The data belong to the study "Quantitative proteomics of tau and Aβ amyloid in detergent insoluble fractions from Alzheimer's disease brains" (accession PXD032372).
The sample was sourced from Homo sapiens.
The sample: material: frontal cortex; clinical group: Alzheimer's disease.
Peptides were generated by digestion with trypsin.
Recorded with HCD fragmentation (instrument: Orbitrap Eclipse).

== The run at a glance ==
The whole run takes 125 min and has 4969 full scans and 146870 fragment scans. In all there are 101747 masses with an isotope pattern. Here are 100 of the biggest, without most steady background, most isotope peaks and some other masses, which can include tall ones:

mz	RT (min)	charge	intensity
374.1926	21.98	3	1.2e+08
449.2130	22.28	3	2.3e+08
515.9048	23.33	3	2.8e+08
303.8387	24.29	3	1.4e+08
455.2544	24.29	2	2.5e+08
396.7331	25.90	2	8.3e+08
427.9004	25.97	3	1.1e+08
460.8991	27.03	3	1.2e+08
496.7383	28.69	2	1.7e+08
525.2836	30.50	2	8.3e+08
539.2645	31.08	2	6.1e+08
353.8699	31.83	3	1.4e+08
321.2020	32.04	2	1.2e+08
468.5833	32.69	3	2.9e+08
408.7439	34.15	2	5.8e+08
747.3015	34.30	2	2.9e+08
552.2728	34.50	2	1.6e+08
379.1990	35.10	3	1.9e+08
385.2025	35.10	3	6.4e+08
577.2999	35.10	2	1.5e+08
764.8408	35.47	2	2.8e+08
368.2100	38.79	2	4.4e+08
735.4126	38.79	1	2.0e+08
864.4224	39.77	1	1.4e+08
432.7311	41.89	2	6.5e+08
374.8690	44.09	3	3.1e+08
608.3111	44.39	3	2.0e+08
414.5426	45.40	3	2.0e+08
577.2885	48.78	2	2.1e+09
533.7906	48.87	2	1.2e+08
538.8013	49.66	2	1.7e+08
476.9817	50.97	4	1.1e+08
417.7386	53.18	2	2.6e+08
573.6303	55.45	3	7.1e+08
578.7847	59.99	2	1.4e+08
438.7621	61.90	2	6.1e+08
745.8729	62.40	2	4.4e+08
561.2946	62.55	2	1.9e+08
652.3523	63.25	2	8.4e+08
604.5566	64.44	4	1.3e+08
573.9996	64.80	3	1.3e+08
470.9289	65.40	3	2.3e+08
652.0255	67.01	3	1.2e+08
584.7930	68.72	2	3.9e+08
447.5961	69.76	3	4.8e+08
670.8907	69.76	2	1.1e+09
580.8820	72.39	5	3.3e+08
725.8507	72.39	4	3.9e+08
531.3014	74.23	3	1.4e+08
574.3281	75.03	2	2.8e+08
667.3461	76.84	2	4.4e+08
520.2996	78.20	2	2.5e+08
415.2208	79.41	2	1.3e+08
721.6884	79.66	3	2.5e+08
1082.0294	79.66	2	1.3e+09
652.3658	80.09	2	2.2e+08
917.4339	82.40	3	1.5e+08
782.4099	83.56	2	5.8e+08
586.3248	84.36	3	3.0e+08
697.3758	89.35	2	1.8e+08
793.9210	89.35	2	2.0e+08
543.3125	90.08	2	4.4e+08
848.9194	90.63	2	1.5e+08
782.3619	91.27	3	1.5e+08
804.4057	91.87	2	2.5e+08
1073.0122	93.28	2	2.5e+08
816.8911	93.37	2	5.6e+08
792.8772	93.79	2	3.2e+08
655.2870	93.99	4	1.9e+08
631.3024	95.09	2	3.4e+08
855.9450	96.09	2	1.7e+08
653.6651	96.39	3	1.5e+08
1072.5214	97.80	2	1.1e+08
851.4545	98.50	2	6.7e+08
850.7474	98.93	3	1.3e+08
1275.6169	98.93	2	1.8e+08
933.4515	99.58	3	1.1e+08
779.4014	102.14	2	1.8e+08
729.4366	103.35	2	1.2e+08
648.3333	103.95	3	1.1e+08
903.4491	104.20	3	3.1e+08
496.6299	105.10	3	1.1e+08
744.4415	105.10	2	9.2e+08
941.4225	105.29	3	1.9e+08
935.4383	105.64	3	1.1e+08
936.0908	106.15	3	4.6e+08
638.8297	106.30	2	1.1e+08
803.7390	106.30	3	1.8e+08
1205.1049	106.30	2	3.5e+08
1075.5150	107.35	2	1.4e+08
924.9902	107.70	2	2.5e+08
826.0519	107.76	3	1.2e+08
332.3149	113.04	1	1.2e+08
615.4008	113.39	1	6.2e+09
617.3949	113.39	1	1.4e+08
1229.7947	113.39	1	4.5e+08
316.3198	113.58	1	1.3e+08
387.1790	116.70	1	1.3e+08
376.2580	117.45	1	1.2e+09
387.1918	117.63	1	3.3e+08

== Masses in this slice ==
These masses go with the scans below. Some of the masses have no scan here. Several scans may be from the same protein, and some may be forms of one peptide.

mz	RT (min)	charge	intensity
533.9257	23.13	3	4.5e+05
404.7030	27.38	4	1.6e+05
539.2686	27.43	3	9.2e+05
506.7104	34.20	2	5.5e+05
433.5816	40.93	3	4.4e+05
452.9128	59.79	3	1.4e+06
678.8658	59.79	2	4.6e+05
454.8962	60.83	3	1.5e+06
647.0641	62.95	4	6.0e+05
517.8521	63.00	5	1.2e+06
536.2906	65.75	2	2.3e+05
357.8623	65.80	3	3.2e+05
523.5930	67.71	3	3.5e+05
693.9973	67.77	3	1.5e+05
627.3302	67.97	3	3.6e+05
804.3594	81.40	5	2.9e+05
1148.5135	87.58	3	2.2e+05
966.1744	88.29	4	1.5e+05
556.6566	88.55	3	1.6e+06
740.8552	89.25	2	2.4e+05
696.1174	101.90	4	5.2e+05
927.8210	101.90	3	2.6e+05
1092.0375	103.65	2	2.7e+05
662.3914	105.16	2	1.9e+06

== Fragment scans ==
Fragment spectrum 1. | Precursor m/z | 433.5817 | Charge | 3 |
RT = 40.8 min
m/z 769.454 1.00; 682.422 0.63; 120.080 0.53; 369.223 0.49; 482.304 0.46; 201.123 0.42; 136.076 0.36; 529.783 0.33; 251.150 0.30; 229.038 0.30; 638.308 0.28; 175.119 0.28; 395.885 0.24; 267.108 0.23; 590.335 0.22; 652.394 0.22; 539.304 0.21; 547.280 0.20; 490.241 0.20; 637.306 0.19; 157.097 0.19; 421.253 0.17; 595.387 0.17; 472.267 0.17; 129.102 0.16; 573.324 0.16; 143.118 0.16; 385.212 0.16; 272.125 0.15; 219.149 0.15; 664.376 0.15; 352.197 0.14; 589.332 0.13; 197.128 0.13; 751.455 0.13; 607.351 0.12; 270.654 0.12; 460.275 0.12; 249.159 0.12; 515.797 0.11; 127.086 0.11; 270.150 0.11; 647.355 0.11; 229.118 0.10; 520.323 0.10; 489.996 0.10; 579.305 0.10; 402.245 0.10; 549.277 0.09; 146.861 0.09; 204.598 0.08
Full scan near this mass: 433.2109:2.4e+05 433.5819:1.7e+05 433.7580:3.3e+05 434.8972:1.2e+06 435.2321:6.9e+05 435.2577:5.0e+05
Proposed sequence: LHEPAVLHNLR
How sure: 99%
Peak annotations: 175.12 = y1; 251.15 = b2; 352.20 = a3; 395.89 = y10+++; 402.25 = y3; 460.28 = y8++; 515.80 = y9-H2O++; 539.30 = y4; 647.36 = b6; 652.39 = y5; 751.46 = y6

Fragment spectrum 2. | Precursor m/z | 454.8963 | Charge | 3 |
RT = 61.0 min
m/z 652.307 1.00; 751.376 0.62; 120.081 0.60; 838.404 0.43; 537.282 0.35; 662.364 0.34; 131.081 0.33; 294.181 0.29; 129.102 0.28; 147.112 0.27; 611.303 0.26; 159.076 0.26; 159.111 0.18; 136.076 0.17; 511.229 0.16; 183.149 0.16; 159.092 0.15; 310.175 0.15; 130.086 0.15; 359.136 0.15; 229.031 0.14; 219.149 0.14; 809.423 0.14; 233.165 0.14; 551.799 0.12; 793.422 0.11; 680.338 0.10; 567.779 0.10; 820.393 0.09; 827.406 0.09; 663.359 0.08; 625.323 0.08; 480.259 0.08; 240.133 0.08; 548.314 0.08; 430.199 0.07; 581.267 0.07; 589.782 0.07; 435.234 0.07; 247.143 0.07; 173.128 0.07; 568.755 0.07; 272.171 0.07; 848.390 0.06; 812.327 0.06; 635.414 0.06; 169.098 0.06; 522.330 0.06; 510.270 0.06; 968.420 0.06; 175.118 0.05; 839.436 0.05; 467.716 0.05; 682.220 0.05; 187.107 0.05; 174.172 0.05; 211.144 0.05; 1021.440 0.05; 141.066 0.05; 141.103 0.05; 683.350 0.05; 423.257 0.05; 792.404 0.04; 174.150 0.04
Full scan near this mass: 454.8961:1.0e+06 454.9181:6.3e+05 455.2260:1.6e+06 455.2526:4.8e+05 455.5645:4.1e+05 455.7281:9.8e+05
Proposed sequence: unidentified
Seems to contain ions of: ASVDGWFK [z=2] - 147.11 = y1; 159.08 = b2; 294.18 = y2; 480.26 = y3; 537.28 = y4; 652.31 = y5; 751.38 = y6; 838.40 = y7

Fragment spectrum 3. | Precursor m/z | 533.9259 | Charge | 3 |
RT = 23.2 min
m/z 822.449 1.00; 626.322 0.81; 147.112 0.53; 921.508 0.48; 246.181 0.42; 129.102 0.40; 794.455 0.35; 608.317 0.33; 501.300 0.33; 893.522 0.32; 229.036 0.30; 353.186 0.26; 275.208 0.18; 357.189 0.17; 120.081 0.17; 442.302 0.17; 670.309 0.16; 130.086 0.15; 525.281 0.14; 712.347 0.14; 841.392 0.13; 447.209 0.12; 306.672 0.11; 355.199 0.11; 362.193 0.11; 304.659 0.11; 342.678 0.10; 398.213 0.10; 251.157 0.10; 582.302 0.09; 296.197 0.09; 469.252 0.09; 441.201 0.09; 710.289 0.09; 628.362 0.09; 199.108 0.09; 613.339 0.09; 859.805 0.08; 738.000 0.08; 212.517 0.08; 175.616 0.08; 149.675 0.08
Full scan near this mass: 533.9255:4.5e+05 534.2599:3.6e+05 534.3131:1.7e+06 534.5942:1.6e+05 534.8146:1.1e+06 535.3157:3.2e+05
Proposed sequence: LFHANEEEEPEKK
How sure: 99%
Peak annotations: 120.08 = F immonium; 129.10 = y1-H2O; 130.09 = y1-NH3; 147.11 = y1; 251.16 = y4++; 275.21 = y2; 306.67 = y5-H2O++; 355.20 = internal PEK; 398.21 = b3; 447.21 = y11+++; 469.25 = b4; 501.30 = y4; 670.31 = y11++; 712.35 = b6; 841.39 = b7
Likely also present: RAEPATPVVK [z=2] - 246.18 = y2; 357.19 = b3; 442.30 = y4; 525.28 = b5; 626.32 = b6; 822.45 = b8; 921.51 = b9

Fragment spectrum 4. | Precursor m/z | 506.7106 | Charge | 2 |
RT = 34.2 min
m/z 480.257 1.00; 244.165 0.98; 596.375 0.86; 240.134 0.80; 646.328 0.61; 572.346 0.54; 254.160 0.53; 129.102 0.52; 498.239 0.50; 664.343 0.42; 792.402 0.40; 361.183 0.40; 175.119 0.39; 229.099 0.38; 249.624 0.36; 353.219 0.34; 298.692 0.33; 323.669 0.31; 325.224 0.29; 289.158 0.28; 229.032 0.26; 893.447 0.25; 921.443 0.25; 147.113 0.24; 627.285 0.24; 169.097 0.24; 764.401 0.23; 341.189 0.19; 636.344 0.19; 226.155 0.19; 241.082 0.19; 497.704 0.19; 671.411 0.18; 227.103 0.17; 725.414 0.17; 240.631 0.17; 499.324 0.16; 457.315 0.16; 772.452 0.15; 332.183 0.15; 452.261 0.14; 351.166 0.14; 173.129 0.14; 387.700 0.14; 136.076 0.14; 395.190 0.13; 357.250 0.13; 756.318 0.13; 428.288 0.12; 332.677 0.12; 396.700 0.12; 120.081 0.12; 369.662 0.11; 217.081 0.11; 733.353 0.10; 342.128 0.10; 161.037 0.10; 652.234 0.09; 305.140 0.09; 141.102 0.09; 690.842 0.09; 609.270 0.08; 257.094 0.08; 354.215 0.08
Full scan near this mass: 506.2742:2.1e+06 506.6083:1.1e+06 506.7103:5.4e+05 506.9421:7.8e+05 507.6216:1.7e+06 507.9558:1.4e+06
Proposed sequence: C[Pyro-carbamidomethyl]IEEHADR
How sure: 75%
Could also be: something unlisted - 25%
Peak annotations: 175.12 = y1; 229.10 = a2; 249.62 = y4++; 257.09 = b2; 305.14 = y5-H2O++; 361.18 = y3; 369.66 = y6-H2O++; 497.70 = p-H2O++; 498.24 = y4; 609.27 = y5-H2O; 627.29 = y5; 652.23 = b5; 756.32 = y6

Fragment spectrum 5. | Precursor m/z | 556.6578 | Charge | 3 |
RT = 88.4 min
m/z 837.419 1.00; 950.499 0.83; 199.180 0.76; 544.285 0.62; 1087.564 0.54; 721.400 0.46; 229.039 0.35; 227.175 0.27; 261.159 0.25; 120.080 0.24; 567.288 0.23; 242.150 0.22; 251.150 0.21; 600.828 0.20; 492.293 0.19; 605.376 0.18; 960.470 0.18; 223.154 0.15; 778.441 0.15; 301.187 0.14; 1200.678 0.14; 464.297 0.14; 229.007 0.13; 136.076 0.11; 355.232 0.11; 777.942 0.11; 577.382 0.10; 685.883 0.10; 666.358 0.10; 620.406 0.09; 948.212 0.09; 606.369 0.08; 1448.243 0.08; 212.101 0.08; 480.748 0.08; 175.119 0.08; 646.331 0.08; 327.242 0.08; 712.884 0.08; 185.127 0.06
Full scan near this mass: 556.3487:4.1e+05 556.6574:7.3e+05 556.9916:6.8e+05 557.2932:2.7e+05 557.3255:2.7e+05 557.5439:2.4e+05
Proposed sequence: ILAGILHLGNVGFTSR
How sure: 99%
Peak annotations: 120.08 = F immonium; 175.12 = y1; 185.13 = internal LA; 199.18 = a2; 223.15 = internal LH-CO; 227.18 = b2; 242.15 = internal LAG; 251.15 = internal LH; 355.23 = b4; 544.29 = y10++; 567.29 = y5; 600.83 = y11++; 666.36 = y6; 685.88 = y13++; 712.88 = y14-NH3++; 721.40 = y14++; 777.94 = y15++; 778.44 = y15++ iso1; 837.42 = y8; 950.50 = y9; 1087.56 = y10

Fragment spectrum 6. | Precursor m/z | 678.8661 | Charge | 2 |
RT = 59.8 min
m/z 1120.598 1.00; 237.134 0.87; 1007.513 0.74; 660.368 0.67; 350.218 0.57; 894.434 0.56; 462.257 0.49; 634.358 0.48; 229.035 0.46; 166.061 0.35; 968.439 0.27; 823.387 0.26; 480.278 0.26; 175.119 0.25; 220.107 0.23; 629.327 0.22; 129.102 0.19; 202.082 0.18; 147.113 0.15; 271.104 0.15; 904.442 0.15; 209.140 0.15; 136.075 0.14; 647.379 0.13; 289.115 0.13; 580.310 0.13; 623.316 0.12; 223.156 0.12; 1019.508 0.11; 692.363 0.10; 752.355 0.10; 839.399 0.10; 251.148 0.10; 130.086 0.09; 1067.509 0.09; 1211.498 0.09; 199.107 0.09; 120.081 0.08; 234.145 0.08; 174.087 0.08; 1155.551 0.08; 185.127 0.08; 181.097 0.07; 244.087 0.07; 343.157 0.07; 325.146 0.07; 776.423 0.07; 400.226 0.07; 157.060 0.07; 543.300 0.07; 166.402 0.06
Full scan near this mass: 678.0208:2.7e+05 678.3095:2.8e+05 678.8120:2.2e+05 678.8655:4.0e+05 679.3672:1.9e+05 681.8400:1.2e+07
Proposed sequence: VHLLAAEGLYDR
How sure: 99%
Peak annotations: 136.08 = Y immonium; 175.12 = y1; 185.13 = internal LA; 209.14 = a2; 223.16 = internal HL-CO; 237.13 = b2; 251.15 = internal HL; 350.22 = b3; 623.32 = y5; 629.33 = y11++; 752.36 = y6; 823.39 = y7; 894.43 = y8; 1007.51 = y9; 1120.60 = y10

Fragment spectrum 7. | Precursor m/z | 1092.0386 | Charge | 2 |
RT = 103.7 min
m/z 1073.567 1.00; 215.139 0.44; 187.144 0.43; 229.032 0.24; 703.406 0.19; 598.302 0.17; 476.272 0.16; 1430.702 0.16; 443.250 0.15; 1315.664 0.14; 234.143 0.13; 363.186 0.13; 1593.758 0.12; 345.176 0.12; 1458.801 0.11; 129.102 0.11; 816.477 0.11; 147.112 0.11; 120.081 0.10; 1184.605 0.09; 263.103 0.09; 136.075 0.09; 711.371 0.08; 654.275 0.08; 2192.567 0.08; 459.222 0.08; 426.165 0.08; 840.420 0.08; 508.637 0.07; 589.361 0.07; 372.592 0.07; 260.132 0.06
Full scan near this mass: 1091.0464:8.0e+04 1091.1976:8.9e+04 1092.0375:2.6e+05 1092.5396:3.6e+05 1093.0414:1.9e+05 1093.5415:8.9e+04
Proposed sequence: TLIDFYDNQPC[Carbamidomethyl]INLIESK
How sure: 99%
Peak annotations: 120.08 = F immonium; 129.10 = y1-H2O; 136.08 = Y immonium; 147.11 = y1; 187.14 = a2; 215.14 = b2; 234.14 = y2; 263.10 = internal DF; 345.18 = y3-H2O; 363.19 = y3; 426.17 = internal DFY; 443.25 = b4; 476.27 = y4; 589.36 = y5; 598.30 = internal PC[Carbamidomethyl]INL; 703.41 = y6; 816.48 = y7; 1073.57 = y9; 1184.61 = y10-NH3; 1315.66 = y11; 1430.70 = y12; 1593.76 = y13

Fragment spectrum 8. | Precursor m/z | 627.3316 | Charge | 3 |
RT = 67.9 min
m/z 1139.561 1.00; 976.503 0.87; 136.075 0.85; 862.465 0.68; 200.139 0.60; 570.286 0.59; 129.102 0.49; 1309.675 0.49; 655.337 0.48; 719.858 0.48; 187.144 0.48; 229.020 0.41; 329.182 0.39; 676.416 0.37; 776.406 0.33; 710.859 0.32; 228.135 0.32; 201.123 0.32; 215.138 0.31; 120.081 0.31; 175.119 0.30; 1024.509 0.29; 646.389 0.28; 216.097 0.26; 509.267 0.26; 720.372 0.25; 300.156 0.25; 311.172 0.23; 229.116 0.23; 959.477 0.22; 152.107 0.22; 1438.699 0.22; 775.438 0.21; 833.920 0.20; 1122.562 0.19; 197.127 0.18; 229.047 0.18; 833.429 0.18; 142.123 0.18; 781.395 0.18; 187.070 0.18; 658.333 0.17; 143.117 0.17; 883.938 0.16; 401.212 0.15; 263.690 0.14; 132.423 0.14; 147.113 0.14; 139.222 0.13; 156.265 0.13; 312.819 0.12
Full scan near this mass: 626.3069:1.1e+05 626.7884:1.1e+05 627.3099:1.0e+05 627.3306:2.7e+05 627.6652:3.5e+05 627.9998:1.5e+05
Proposed sequence: LTNLEGIYNSETEKLR
How sure: 99%
Peak annotations: 136.08 = Y immonium; 175.12 = y1; 187.07 = internal EG; 187.14 = a2; 197.13 = b2-H2O; 200.14 = y3-NH3++; 215.14 = b2; 216.10 = internal TN; 228.14 = internal NL; 300.16 = internal LEG; 311.17 = b3-H2O; 329.18 = b3; 570.29 = y9++; 646.39 = y5; 655.34 = y11++; 710.86 = y12-H2O++; 719.86 = y12++; 775.44 = y6; 776.41 = y13++; 833.43 = y14++; 862.47 = y7; 883.94 = y15++; 959.48 = y8-NH3; 976.50 = y8; 1122.56 = y9-NH3; 1139.56 = y9; 1309.68 = y11; 1438.70 = y12

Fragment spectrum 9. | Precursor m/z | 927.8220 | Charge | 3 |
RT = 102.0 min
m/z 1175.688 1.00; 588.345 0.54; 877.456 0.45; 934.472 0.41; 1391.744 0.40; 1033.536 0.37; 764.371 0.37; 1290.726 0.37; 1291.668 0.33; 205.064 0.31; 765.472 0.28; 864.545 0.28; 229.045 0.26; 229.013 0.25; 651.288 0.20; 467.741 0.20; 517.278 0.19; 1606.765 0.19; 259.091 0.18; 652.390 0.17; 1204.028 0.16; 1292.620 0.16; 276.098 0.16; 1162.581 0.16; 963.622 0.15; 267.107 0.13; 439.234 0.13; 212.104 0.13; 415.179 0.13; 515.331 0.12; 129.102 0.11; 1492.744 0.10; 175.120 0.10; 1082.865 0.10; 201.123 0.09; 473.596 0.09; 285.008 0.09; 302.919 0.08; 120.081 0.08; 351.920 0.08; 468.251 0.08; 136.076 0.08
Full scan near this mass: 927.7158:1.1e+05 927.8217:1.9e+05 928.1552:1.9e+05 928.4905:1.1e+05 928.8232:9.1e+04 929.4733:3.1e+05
Proposed sequence: HEQQQLLGVEEVTDPDVVLHNLLR
How sure: 99%
Peak annotations: 175.12 = y1; 201.12 = internal VT; 259.09 = internal EE; 267.11 = b2; 439.23 = b7++; 467.74 = b8++; 515.33 = y4; 517.28 = b9++; 588.35 = y10++; 651.29 = b5; 652.39 = y5; 764.37 = b6; 765.47 = y6; 864.55 = y7; 877.46 = b7; 934.47 = b8; 963.62 = y8; 1033.54 = b9; 1162.58 = b10; 1175.69 = y10; 1290.73 = y11; 1391.74 = y12; 1606.77 = b14

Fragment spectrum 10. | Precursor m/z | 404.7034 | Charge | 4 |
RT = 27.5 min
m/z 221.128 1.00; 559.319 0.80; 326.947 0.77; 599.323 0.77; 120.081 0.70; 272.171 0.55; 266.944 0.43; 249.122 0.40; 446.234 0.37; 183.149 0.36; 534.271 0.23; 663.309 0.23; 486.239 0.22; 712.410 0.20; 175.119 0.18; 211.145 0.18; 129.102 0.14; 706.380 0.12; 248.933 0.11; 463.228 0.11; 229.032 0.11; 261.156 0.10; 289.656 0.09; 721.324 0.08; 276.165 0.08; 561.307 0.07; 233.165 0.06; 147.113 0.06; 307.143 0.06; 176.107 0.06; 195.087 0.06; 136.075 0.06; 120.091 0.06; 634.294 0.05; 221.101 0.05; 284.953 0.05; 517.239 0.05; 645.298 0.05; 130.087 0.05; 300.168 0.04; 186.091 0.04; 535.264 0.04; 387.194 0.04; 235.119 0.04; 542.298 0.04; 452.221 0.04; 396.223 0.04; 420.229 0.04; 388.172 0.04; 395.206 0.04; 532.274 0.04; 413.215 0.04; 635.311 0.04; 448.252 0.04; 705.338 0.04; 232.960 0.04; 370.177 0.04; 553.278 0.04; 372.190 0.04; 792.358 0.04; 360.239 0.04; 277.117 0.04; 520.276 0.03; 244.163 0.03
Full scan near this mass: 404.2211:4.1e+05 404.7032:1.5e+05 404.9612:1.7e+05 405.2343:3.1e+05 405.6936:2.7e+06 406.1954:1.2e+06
Proposed sequence: GHSLGTASGNPHLDPR
How sure: 90%
Peak annotations: 175.12 = y1; 195.09 = b2; 272.17 = y2; 370.18 = y3-NH3; 387.19 = y3; 395.21 = b4; 452.22 = b5; 532.27 = y10++; 535.26 = b6-H2O; 553.28 = b6

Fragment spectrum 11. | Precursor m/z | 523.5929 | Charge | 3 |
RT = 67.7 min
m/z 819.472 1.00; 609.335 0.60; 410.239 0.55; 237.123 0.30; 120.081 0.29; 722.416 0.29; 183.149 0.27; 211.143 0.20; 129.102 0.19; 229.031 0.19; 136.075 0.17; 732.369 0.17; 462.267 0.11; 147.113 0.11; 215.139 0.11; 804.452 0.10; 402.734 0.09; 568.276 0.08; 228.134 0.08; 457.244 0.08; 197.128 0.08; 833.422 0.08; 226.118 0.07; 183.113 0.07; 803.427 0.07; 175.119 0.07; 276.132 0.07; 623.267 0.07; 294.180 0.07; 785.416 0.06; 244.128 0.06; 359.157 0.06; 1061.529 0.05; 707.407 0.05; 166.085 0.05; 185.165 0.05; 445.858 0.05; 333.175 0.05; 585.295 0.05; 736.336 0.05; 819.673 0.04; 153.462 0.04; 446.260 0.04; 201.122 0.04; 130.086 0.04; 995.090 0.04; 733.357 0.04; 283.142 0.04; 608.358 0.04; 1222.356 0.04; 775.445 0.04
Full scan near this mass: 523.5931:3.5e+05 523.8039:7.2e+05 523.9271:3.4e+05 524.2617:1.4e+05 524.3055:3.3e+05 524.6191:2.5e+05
Proposed sequence: TYDKDITFQYFK
How sure: 99%
Peak annotations: 120.08 = F immonium; 129.10 = y1-H2O; 130.09 = y1-NH3; 136.08 = Y immonium; 147.11 = y1; 237.12 = a2; 294.18 = y2; 359.16 = internal DKD; 457.24 = y3; 568.28 = y4-NH3; 585.30 = y4; 623.27 = b5; 732.37 = y5; 833.42 = y6; 1061.53 = y8
Likely also present: GAVPLFSTVR [z=2] - 175.12 = y1; 228.13 = b3; 462.27 = y4; 609.34 = y5; 722.42 = y6; 819.47 = y7

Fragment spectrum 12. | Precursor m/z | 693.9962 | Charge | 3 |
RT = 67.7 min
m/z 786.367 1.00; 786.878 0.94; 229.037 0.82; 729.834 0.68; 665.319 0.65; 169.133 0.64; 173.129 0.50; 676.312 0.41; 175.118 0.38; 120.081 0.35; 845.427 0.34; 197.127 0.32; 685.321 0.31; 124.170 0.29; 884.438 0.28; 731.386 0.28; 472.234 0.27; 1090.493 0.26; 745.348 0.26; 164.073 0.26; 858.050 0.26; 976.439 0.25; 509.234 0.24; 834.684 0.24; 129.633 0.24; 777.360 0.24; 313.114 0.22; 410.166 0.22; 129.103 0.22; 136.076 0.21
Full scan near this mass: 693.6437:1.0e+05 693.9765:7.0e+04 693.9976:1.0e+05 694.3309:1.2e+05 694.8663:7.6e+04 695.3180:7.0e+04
Proposed sequence: [Gln->pyro-Glu]-QGGSPVIEGVDDAKEMAHTR
How sure: 90%
Peak annotations: 175.12 = y1; 313.11 = b4; 410.17 = b5; 509.23 = b6; 665.32 = y12++; 729.83 = y13++; 884.44 = y16++

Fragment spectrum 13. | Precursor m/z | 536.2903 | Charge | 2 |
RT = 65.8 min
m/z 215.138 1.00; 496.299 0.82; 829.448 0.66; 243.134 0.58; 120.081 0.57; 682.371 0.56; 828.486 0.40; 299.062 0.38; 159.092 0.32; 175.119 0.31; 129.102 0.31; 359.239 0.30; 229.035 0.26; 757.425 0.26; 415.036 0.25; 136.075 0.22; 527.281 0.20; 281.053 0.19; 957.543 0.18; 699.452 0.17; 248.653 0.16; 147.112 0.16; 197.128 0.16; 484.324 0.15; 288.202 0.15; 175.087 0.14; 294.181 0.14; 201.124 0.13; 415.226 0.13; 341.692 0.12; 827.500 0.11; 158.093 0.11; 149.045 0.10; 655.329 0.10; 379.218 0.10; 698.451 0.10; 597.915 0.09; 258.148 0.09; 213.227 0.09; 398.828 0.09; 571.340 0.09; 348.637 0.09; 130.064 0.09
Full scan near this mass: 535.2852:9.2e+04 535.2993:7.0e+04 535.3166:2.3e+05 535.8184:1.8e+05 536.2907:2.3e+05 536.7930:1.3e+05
Proposed sequence: ELFWHALR
How sure: 99%
Peak annotations: 120.08 = F immonium; 158.09 = y1-NH3; 159.09 = W immonium; 175.12 = y1; 215.14 = a2; 243.13 = b2; 248.65 = y4++; 288.20 = y2; 341.69 = y5++; 359.24 = y3; 415.23 = y6++; 496.30 = y4; 527.28 = p-H2O++; 682.37 = y5; 829.45 = y6

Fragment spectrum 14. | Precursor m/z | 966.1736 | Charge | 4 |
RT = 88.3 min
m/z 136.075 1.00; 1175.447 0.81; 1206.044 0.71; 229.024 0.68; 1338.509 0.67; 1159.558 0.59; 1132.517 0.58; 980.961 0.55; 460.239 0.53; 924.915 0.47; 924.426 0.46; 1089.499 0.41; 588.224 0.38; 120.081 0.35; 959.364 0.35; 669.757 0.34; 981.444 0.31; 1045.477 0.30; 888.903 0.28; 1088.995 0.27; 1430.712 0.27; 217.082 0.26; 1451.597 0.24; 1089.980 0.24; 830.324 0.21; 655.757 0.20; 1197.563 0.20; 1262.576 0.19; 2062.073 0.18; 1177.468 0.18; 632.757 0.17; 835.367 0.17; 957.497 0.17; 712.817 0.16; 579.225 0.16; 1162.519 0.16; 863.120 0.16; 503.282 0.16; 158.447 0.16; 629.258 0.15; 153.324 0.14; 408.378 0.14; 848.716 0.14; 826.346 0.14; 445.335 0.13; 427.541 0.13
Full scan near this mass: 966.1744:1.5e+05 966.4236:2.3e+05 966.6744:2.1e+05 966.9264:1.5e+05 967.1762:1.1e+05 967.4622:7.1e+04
Proposed sequence: TDSTHSSNESEYIFSSEIAEMEDIPSRTEEPSEK
How sure: 90%
Peak annotations: 120.08 = F immonium; 136.08 = Y immonium; 217.08 = b2; 460.24 = y4; 579.23 = b11-H2O++; 588.22 = b11++; 629.26 = b6; 669.76 = b12++; 830.32 = b8; 888.90 = y15++; 924.43 = y16++; 959.36 = b9; 980.96 = y17++; 1045.48 = y18++; 1089.00 = y19++; 1089.50 = y19++ iso1; 1132.52 = y20++; 1159.56 = y10; 1175.45 = b11; 1206.04 = y21++; 1262.58 = y22++; 1338.51 = b12; 1451.60 = b13

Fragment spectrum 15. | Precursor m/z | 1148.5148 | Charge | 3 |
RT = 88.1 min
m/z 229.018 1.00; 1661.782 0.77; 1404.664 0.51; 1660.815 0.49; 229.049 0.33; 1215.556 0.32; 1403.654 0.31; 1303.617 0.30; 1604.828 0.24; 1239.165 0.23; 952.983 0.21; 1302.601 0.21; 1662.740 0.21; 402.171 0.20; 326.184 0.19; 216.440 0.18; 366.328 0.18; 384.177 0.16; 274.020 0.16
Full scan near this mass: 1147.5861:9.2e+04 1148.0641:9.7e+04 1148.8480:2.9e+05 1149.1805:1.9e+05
Proposed sequence: unassigned

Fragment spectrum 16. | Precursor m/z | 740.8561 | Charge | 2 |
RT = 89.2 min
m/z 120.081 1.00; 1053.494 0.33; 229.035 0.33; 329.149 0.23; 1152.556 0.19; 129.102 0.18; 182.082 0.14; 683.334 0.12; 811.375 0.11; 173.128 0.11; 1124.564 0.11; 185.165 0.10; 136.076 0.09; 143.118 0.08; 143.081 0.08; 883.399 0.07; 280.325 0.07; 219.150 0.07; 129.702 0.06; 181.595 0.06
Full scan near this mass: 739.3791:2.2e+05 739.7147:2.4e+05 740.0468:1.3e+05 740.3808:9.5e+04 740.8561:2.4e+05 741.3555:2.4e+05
Proposed sequence: GLPHMFQQGGVFY
How sure: 90%
Peak annotations: 120.08 = F immonium; 136.08 = Y immonium; 143.12 = a2; 182.08 = y1; 329.15 = y2; 683.33 = b6; 1053.49 = b10; 1124.56 = a11; 1152.56 = b11

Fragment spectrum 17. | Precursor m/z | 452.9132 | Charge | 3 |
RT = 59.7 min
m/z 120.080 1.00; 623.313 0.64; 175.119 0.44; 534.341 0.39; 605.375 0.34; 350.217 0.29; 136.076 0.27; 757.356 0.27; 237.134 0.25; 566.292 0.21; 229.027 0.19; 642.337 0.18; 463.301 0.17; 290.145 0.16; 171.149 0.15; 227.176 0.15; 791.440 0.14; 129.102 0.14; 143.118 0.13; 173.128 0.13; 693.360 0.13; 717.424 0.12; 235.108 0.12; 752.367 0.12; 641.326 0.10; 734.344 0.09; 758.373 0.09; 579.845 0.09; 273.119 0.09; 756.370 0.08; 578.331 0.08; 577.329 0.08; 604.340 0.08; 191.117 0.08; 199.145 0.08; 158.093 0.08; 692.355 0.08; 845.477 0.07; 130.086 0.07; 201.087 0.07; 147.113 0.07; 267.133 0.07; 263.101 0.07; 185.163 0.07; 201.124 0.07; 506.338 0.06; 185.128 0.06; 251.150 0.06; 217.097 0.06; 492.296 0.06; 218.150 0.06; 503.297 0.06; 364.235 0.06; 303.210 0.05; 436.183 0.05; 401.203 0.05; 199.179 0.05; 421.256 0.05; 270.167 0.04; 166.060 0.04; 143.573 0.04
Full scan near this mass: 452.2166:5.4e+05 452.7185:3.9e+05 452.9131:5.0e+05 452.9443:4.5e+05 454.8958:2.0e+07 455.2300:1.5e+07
The same neutral mass as scan 6, at another charge and at about the same time. Recurring here: that scan's b2, b3, y1 and y5.
Proposed sequence: VHLLAAEGLYDR
How sure: 99%
Peak annotations: 136.08 = Y immonium; 158.09 = y1-NH3; 175.12 = y1; 185.13 = internal LA; 199.18 = internal LL-CO; 201.09 = internal AE; 227.18 = internal LL; 237.13 = b2; 251.15 = internal HL; 273.12 = y2-NH3; 290.15 = y2; 350.22 = b3; 364.24 = internal HLL; 436.18 = y3-NH3; 463.30 = b4; 534.34 = b5; 566.29 = y4; 605.38 = b6; 623.31 = y5; 734.34 = y6-H2O; 791.44 = b8

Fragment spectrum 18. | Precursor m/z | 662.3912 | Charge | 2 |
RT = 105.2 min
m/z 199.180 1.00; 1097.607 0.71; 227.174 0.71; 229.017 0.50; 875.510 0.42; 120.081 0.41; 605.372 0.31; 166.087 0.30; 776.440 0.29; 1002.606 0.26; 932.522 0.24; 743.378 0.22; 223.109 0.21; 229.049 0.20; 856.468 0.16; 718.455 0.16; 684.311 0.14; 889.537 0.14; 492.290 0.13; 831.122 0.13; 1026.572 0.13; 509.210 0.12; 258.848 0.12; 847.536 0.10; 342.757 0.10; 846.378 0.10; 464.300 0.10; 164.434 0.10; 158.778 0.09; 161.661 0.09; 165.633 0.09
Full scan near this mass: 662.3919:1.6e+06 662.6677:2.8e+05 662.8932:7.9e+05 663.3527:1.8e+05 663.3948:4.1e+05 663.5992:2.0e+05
Against scan 5, this peptide measures about 344.18 Da lighter. Recurring here: scan 5's b2. Shifted by that mass: scan 5's y5 to 223.11 (y2 here), y10 to 743.38 (y7 here).
Proposed sequence: ILAGILHLGNVGF
How sure: 99%
Peak annotations: 120.08 = F immonium; 166.09 = y1; 199.18 = a2; 223.11 = y2; 227.17 = b2; 718.46 = b7; 743.38 = y7; 856.47 = y8; 1002.61 = b10; 1026.57 = y10; 1097.61 = y11

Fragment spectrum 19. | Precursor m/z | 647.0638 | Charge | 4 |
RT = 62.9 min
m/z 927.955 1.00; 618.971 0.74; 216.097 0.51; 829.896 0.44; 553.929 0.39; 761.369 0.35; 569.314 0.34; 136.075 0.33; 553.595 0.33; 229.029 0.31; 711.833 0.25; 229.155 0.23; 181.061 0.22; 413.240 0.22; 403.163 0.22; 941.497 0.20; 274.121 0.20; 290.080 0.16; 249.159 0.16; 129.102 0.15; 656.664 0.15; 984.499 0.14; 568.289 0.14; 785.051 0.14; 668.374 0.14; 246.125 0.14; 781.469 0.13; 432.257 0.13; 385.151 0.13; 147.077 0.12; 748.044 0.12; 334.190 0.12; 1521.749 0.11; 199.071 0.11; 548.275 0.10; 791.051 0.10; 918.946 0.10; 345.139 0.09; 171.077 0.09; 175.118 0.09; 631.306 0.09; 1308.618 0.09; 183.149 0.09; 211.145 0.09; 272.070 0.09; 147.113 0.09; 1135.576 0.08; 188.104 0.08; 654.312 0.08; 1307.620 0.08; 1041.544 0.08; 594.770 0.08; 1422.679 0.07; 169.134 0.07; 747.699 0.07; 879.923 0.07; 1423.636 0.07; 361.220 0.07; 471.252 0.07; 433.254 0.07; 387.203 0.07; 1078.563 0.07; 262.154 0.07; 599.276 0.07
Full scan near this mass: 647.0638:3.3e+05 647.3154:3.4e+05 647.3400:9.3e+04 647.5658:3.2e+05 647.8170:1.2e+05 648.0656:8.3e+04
Proposed sequence: SQEC[Carbamidomethyl]LIPVHVDGDGHC[Carbamidomethyl]LVHAVSR
How sure: 99%
Peak annotations: 175.12 = y1; 183.15 = internal IP-CO; 188.10 = a2; 199.07 = b2-NH3; 211.15 = internal IP; 216.10 = b2; 246.13 = internal C[Carbamidomethyl]L-CO; 262.15 = y2; 272.07 = internal EC[Carbamidomethyl]-H2O; 274.12 = internal C[Carbamidomethyl]L; 290.08 = internal EC[Carbamidomethyl]; 345.14 = b3; 361.22 = y3; 385.15 = internal EC[Carbamidomethyl]L-H2O; 387.20 = internal C[Carbamidomethyl]LI; 403.16 = internal EC[Carbamidomethyl]L; 432.26 = y4; 433.25 = internal PVHV; 471.25 = y8++; 553.60 = y15+++; 553.93 = y15+++ iso1; 568.29 = y10++; 569.31 = y5; 618.97 = y17+++; 631.31 = b11-NH3++; 654.31 = y12++; 656.66 = y18+++; 668.37 = y6; 711.83 = y13++; 747.70 = y20+++; 761.37 = y14++; 781.47 = y7; 829.90 = y15++; 918.95 = y17-H2O++; 927.96 = y17++; 941.50 = y8; 984.50 = y18++; 1078.56 = y9; 1135.58 = y10; 1307.62 = y12; 1308.62 = y12 iso1; 1422.68 = y13; 1521.75 = y14

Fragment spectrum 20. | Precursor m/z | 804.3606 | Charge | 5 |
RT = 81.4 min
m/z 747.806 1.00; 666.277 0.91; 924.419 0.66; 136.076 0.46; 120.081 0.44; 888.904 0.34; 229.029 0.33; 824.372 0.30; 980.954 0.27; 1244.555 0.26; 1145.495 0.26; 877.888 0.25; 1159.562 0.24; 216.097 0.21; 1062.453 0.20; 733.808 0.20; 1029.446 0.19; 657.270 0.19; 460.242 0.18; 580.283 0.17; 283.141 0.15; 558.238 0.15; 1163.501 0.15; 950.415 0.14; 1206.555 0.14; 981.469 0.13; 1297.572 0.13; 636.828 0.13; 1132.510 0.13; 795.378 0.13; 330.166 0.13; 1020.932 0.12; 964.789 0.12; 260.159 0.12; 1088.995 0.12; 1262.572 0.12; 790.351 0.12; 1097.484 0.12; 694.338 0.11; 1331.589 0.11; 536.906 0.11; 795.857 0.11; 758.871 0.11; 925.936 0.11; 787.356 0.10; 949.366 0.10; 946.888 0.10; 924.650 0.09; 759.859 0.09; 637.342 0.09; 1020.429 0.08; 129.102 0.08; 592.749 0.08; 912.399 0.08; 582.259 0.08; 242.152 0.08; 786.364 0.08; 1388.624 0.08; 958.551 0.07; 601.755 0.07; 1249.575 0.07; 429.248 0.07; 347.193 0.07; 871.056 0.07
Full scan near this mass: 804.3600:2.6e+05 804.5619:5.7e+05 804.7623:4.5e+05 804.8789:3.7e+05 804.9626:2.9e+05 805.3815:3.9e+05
Relative to scan 14, the neutral mass is about 156.10 Da heavier. Shared peaks include that scan's y4, y10, y15++, y16++, y17++, y19++, y20++ and y22++. Moved by the same mass, divided by the ion's charge: that scan's b11++ to 666.28 (b12++ here), b12++ to 747.81 (b13++ here).
Proposed sequence: RTDSTHSSNESEYIFSSEIAEMEDIPSRTEEPSEK
How sure: 90%
Peak annotations: 120.08 = F immonium; 129.10 = y1-H2O; 136.08 = Y immonium; 330.17 = internal SEI; 460.24 = y4; 558.24 = b10++; 580.28 = y10++; 592.75 = b11-H2O++; 601.76 = b11++; 636.83 = y11++; 657.27 = b12-H2O++; 666.28 = b12++; 694.34 = y12++; 747.81 = b13++; 758.87 = y13++; 824.37 = y14++; 877.89 = b15++; 888.90 = y15++; 912.40 = b16-H2O++; 924.42 = y16++; 980.95 = y17++; 1020.43 = b18-H2O++; 1020.93 = b18-NH3++; 1029.45 = b18++; 1089.00 = y19++; 1132.51 = y20++; 1159.56 = y10; 1262.57 = y22++

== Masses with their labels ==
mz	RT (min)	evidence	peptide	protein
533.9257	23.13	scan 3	LFHANEEEEPEKK	NAV1
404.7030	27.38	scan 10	GHSLGTASGNPHLDPR	VCPIP1
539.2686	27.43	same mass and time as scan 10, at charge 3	GHSLGTASGNPHLDPR	VCPIP1
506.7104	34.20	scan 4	C[Pyro-carbamidomethyl]IEEHADR (uncertain)	MYO5A, if the peptide is right
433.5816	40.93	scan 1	LHEPAVLHNLR	MYO5A (or a close relative)
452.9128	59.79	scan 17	VHLLAAEGLYDR	C2CD4C
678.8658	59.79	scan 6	VHLLAAEGLYDR	C2CD4C
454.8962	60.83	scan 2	no label	-
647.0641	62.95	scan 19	SQEC[Carbamidomethyl]LIPVHVDGDGHC[Carbamidomethyl]LVHAVSR	VCPIP1
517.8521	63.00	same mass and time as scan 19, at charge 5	SQEC[Carbamidomethyl]LIPVHVDGDGHC[Carbamidomethyl]LVHAVSR	VCPIP1
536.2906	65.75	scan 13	ELFWHALR	VCPIP1
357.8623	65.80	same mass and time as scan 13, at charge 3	ELFWHALR	VCPIP1
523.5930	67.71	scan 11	TYDKDITFQYFK	RCAN1
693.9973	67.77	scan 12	[Gln->pyro-Glu]-QGGSPVIEGVDDAKEMAHTR	MYO5A
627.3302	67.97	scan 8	LTNLEGIYNSETEKLR	MYO5A
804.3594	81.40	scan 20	RTDSTHSSNESEYIFSSEIAEMEDIPSRTEEPSEK	MYO5A
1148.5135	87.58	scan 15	no label	-
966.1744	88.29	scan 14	TDSTHSSNESEYIFSSEIAEMEDIPSRTEEPSEK	MYO5A
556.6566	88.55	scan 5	ILAGILHLGNVGFTSR	MYO5A
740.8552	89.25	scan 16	GLPHMFQQGGVFY	VCPIP1
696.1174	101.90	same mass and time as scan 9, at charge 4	HEQQQLLGVEEVTDPDVVLHNLLR	VCPIP1
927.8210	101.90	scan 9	HEQQQLLGVEEVTDPDVVLHNLLR	VCPIP1
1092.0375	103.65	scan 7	TLIDFYDNQPC[Carbamidomethyl]INLIESK	MYO5A
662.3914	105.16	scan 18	ILAGILHLGNVGF	MYO5A

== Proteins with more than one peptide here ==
- Scans 1, 5, 7, 8, 12, 14, 18 and 20: 8 peptides of Unconventional myosin-Va (MYO5A, Q9Y4I1). These scans cover residues 80-90, 290-309, 328-343, 485-502, 950-965 and 1112-1146 of its 1855 residues. 1 of the peptides could also come from a close relative. Scan 4 may belong here too.
- Scans 9, 10, 13, 16 and 19: 5 peptides of Deubiquitinating protein VCPIP1 (VCPIP1, Q96JH7). These scans cover residues 77-100, 204-226, 232-239, 913-925 and 1029-1044 of its 1222 residues.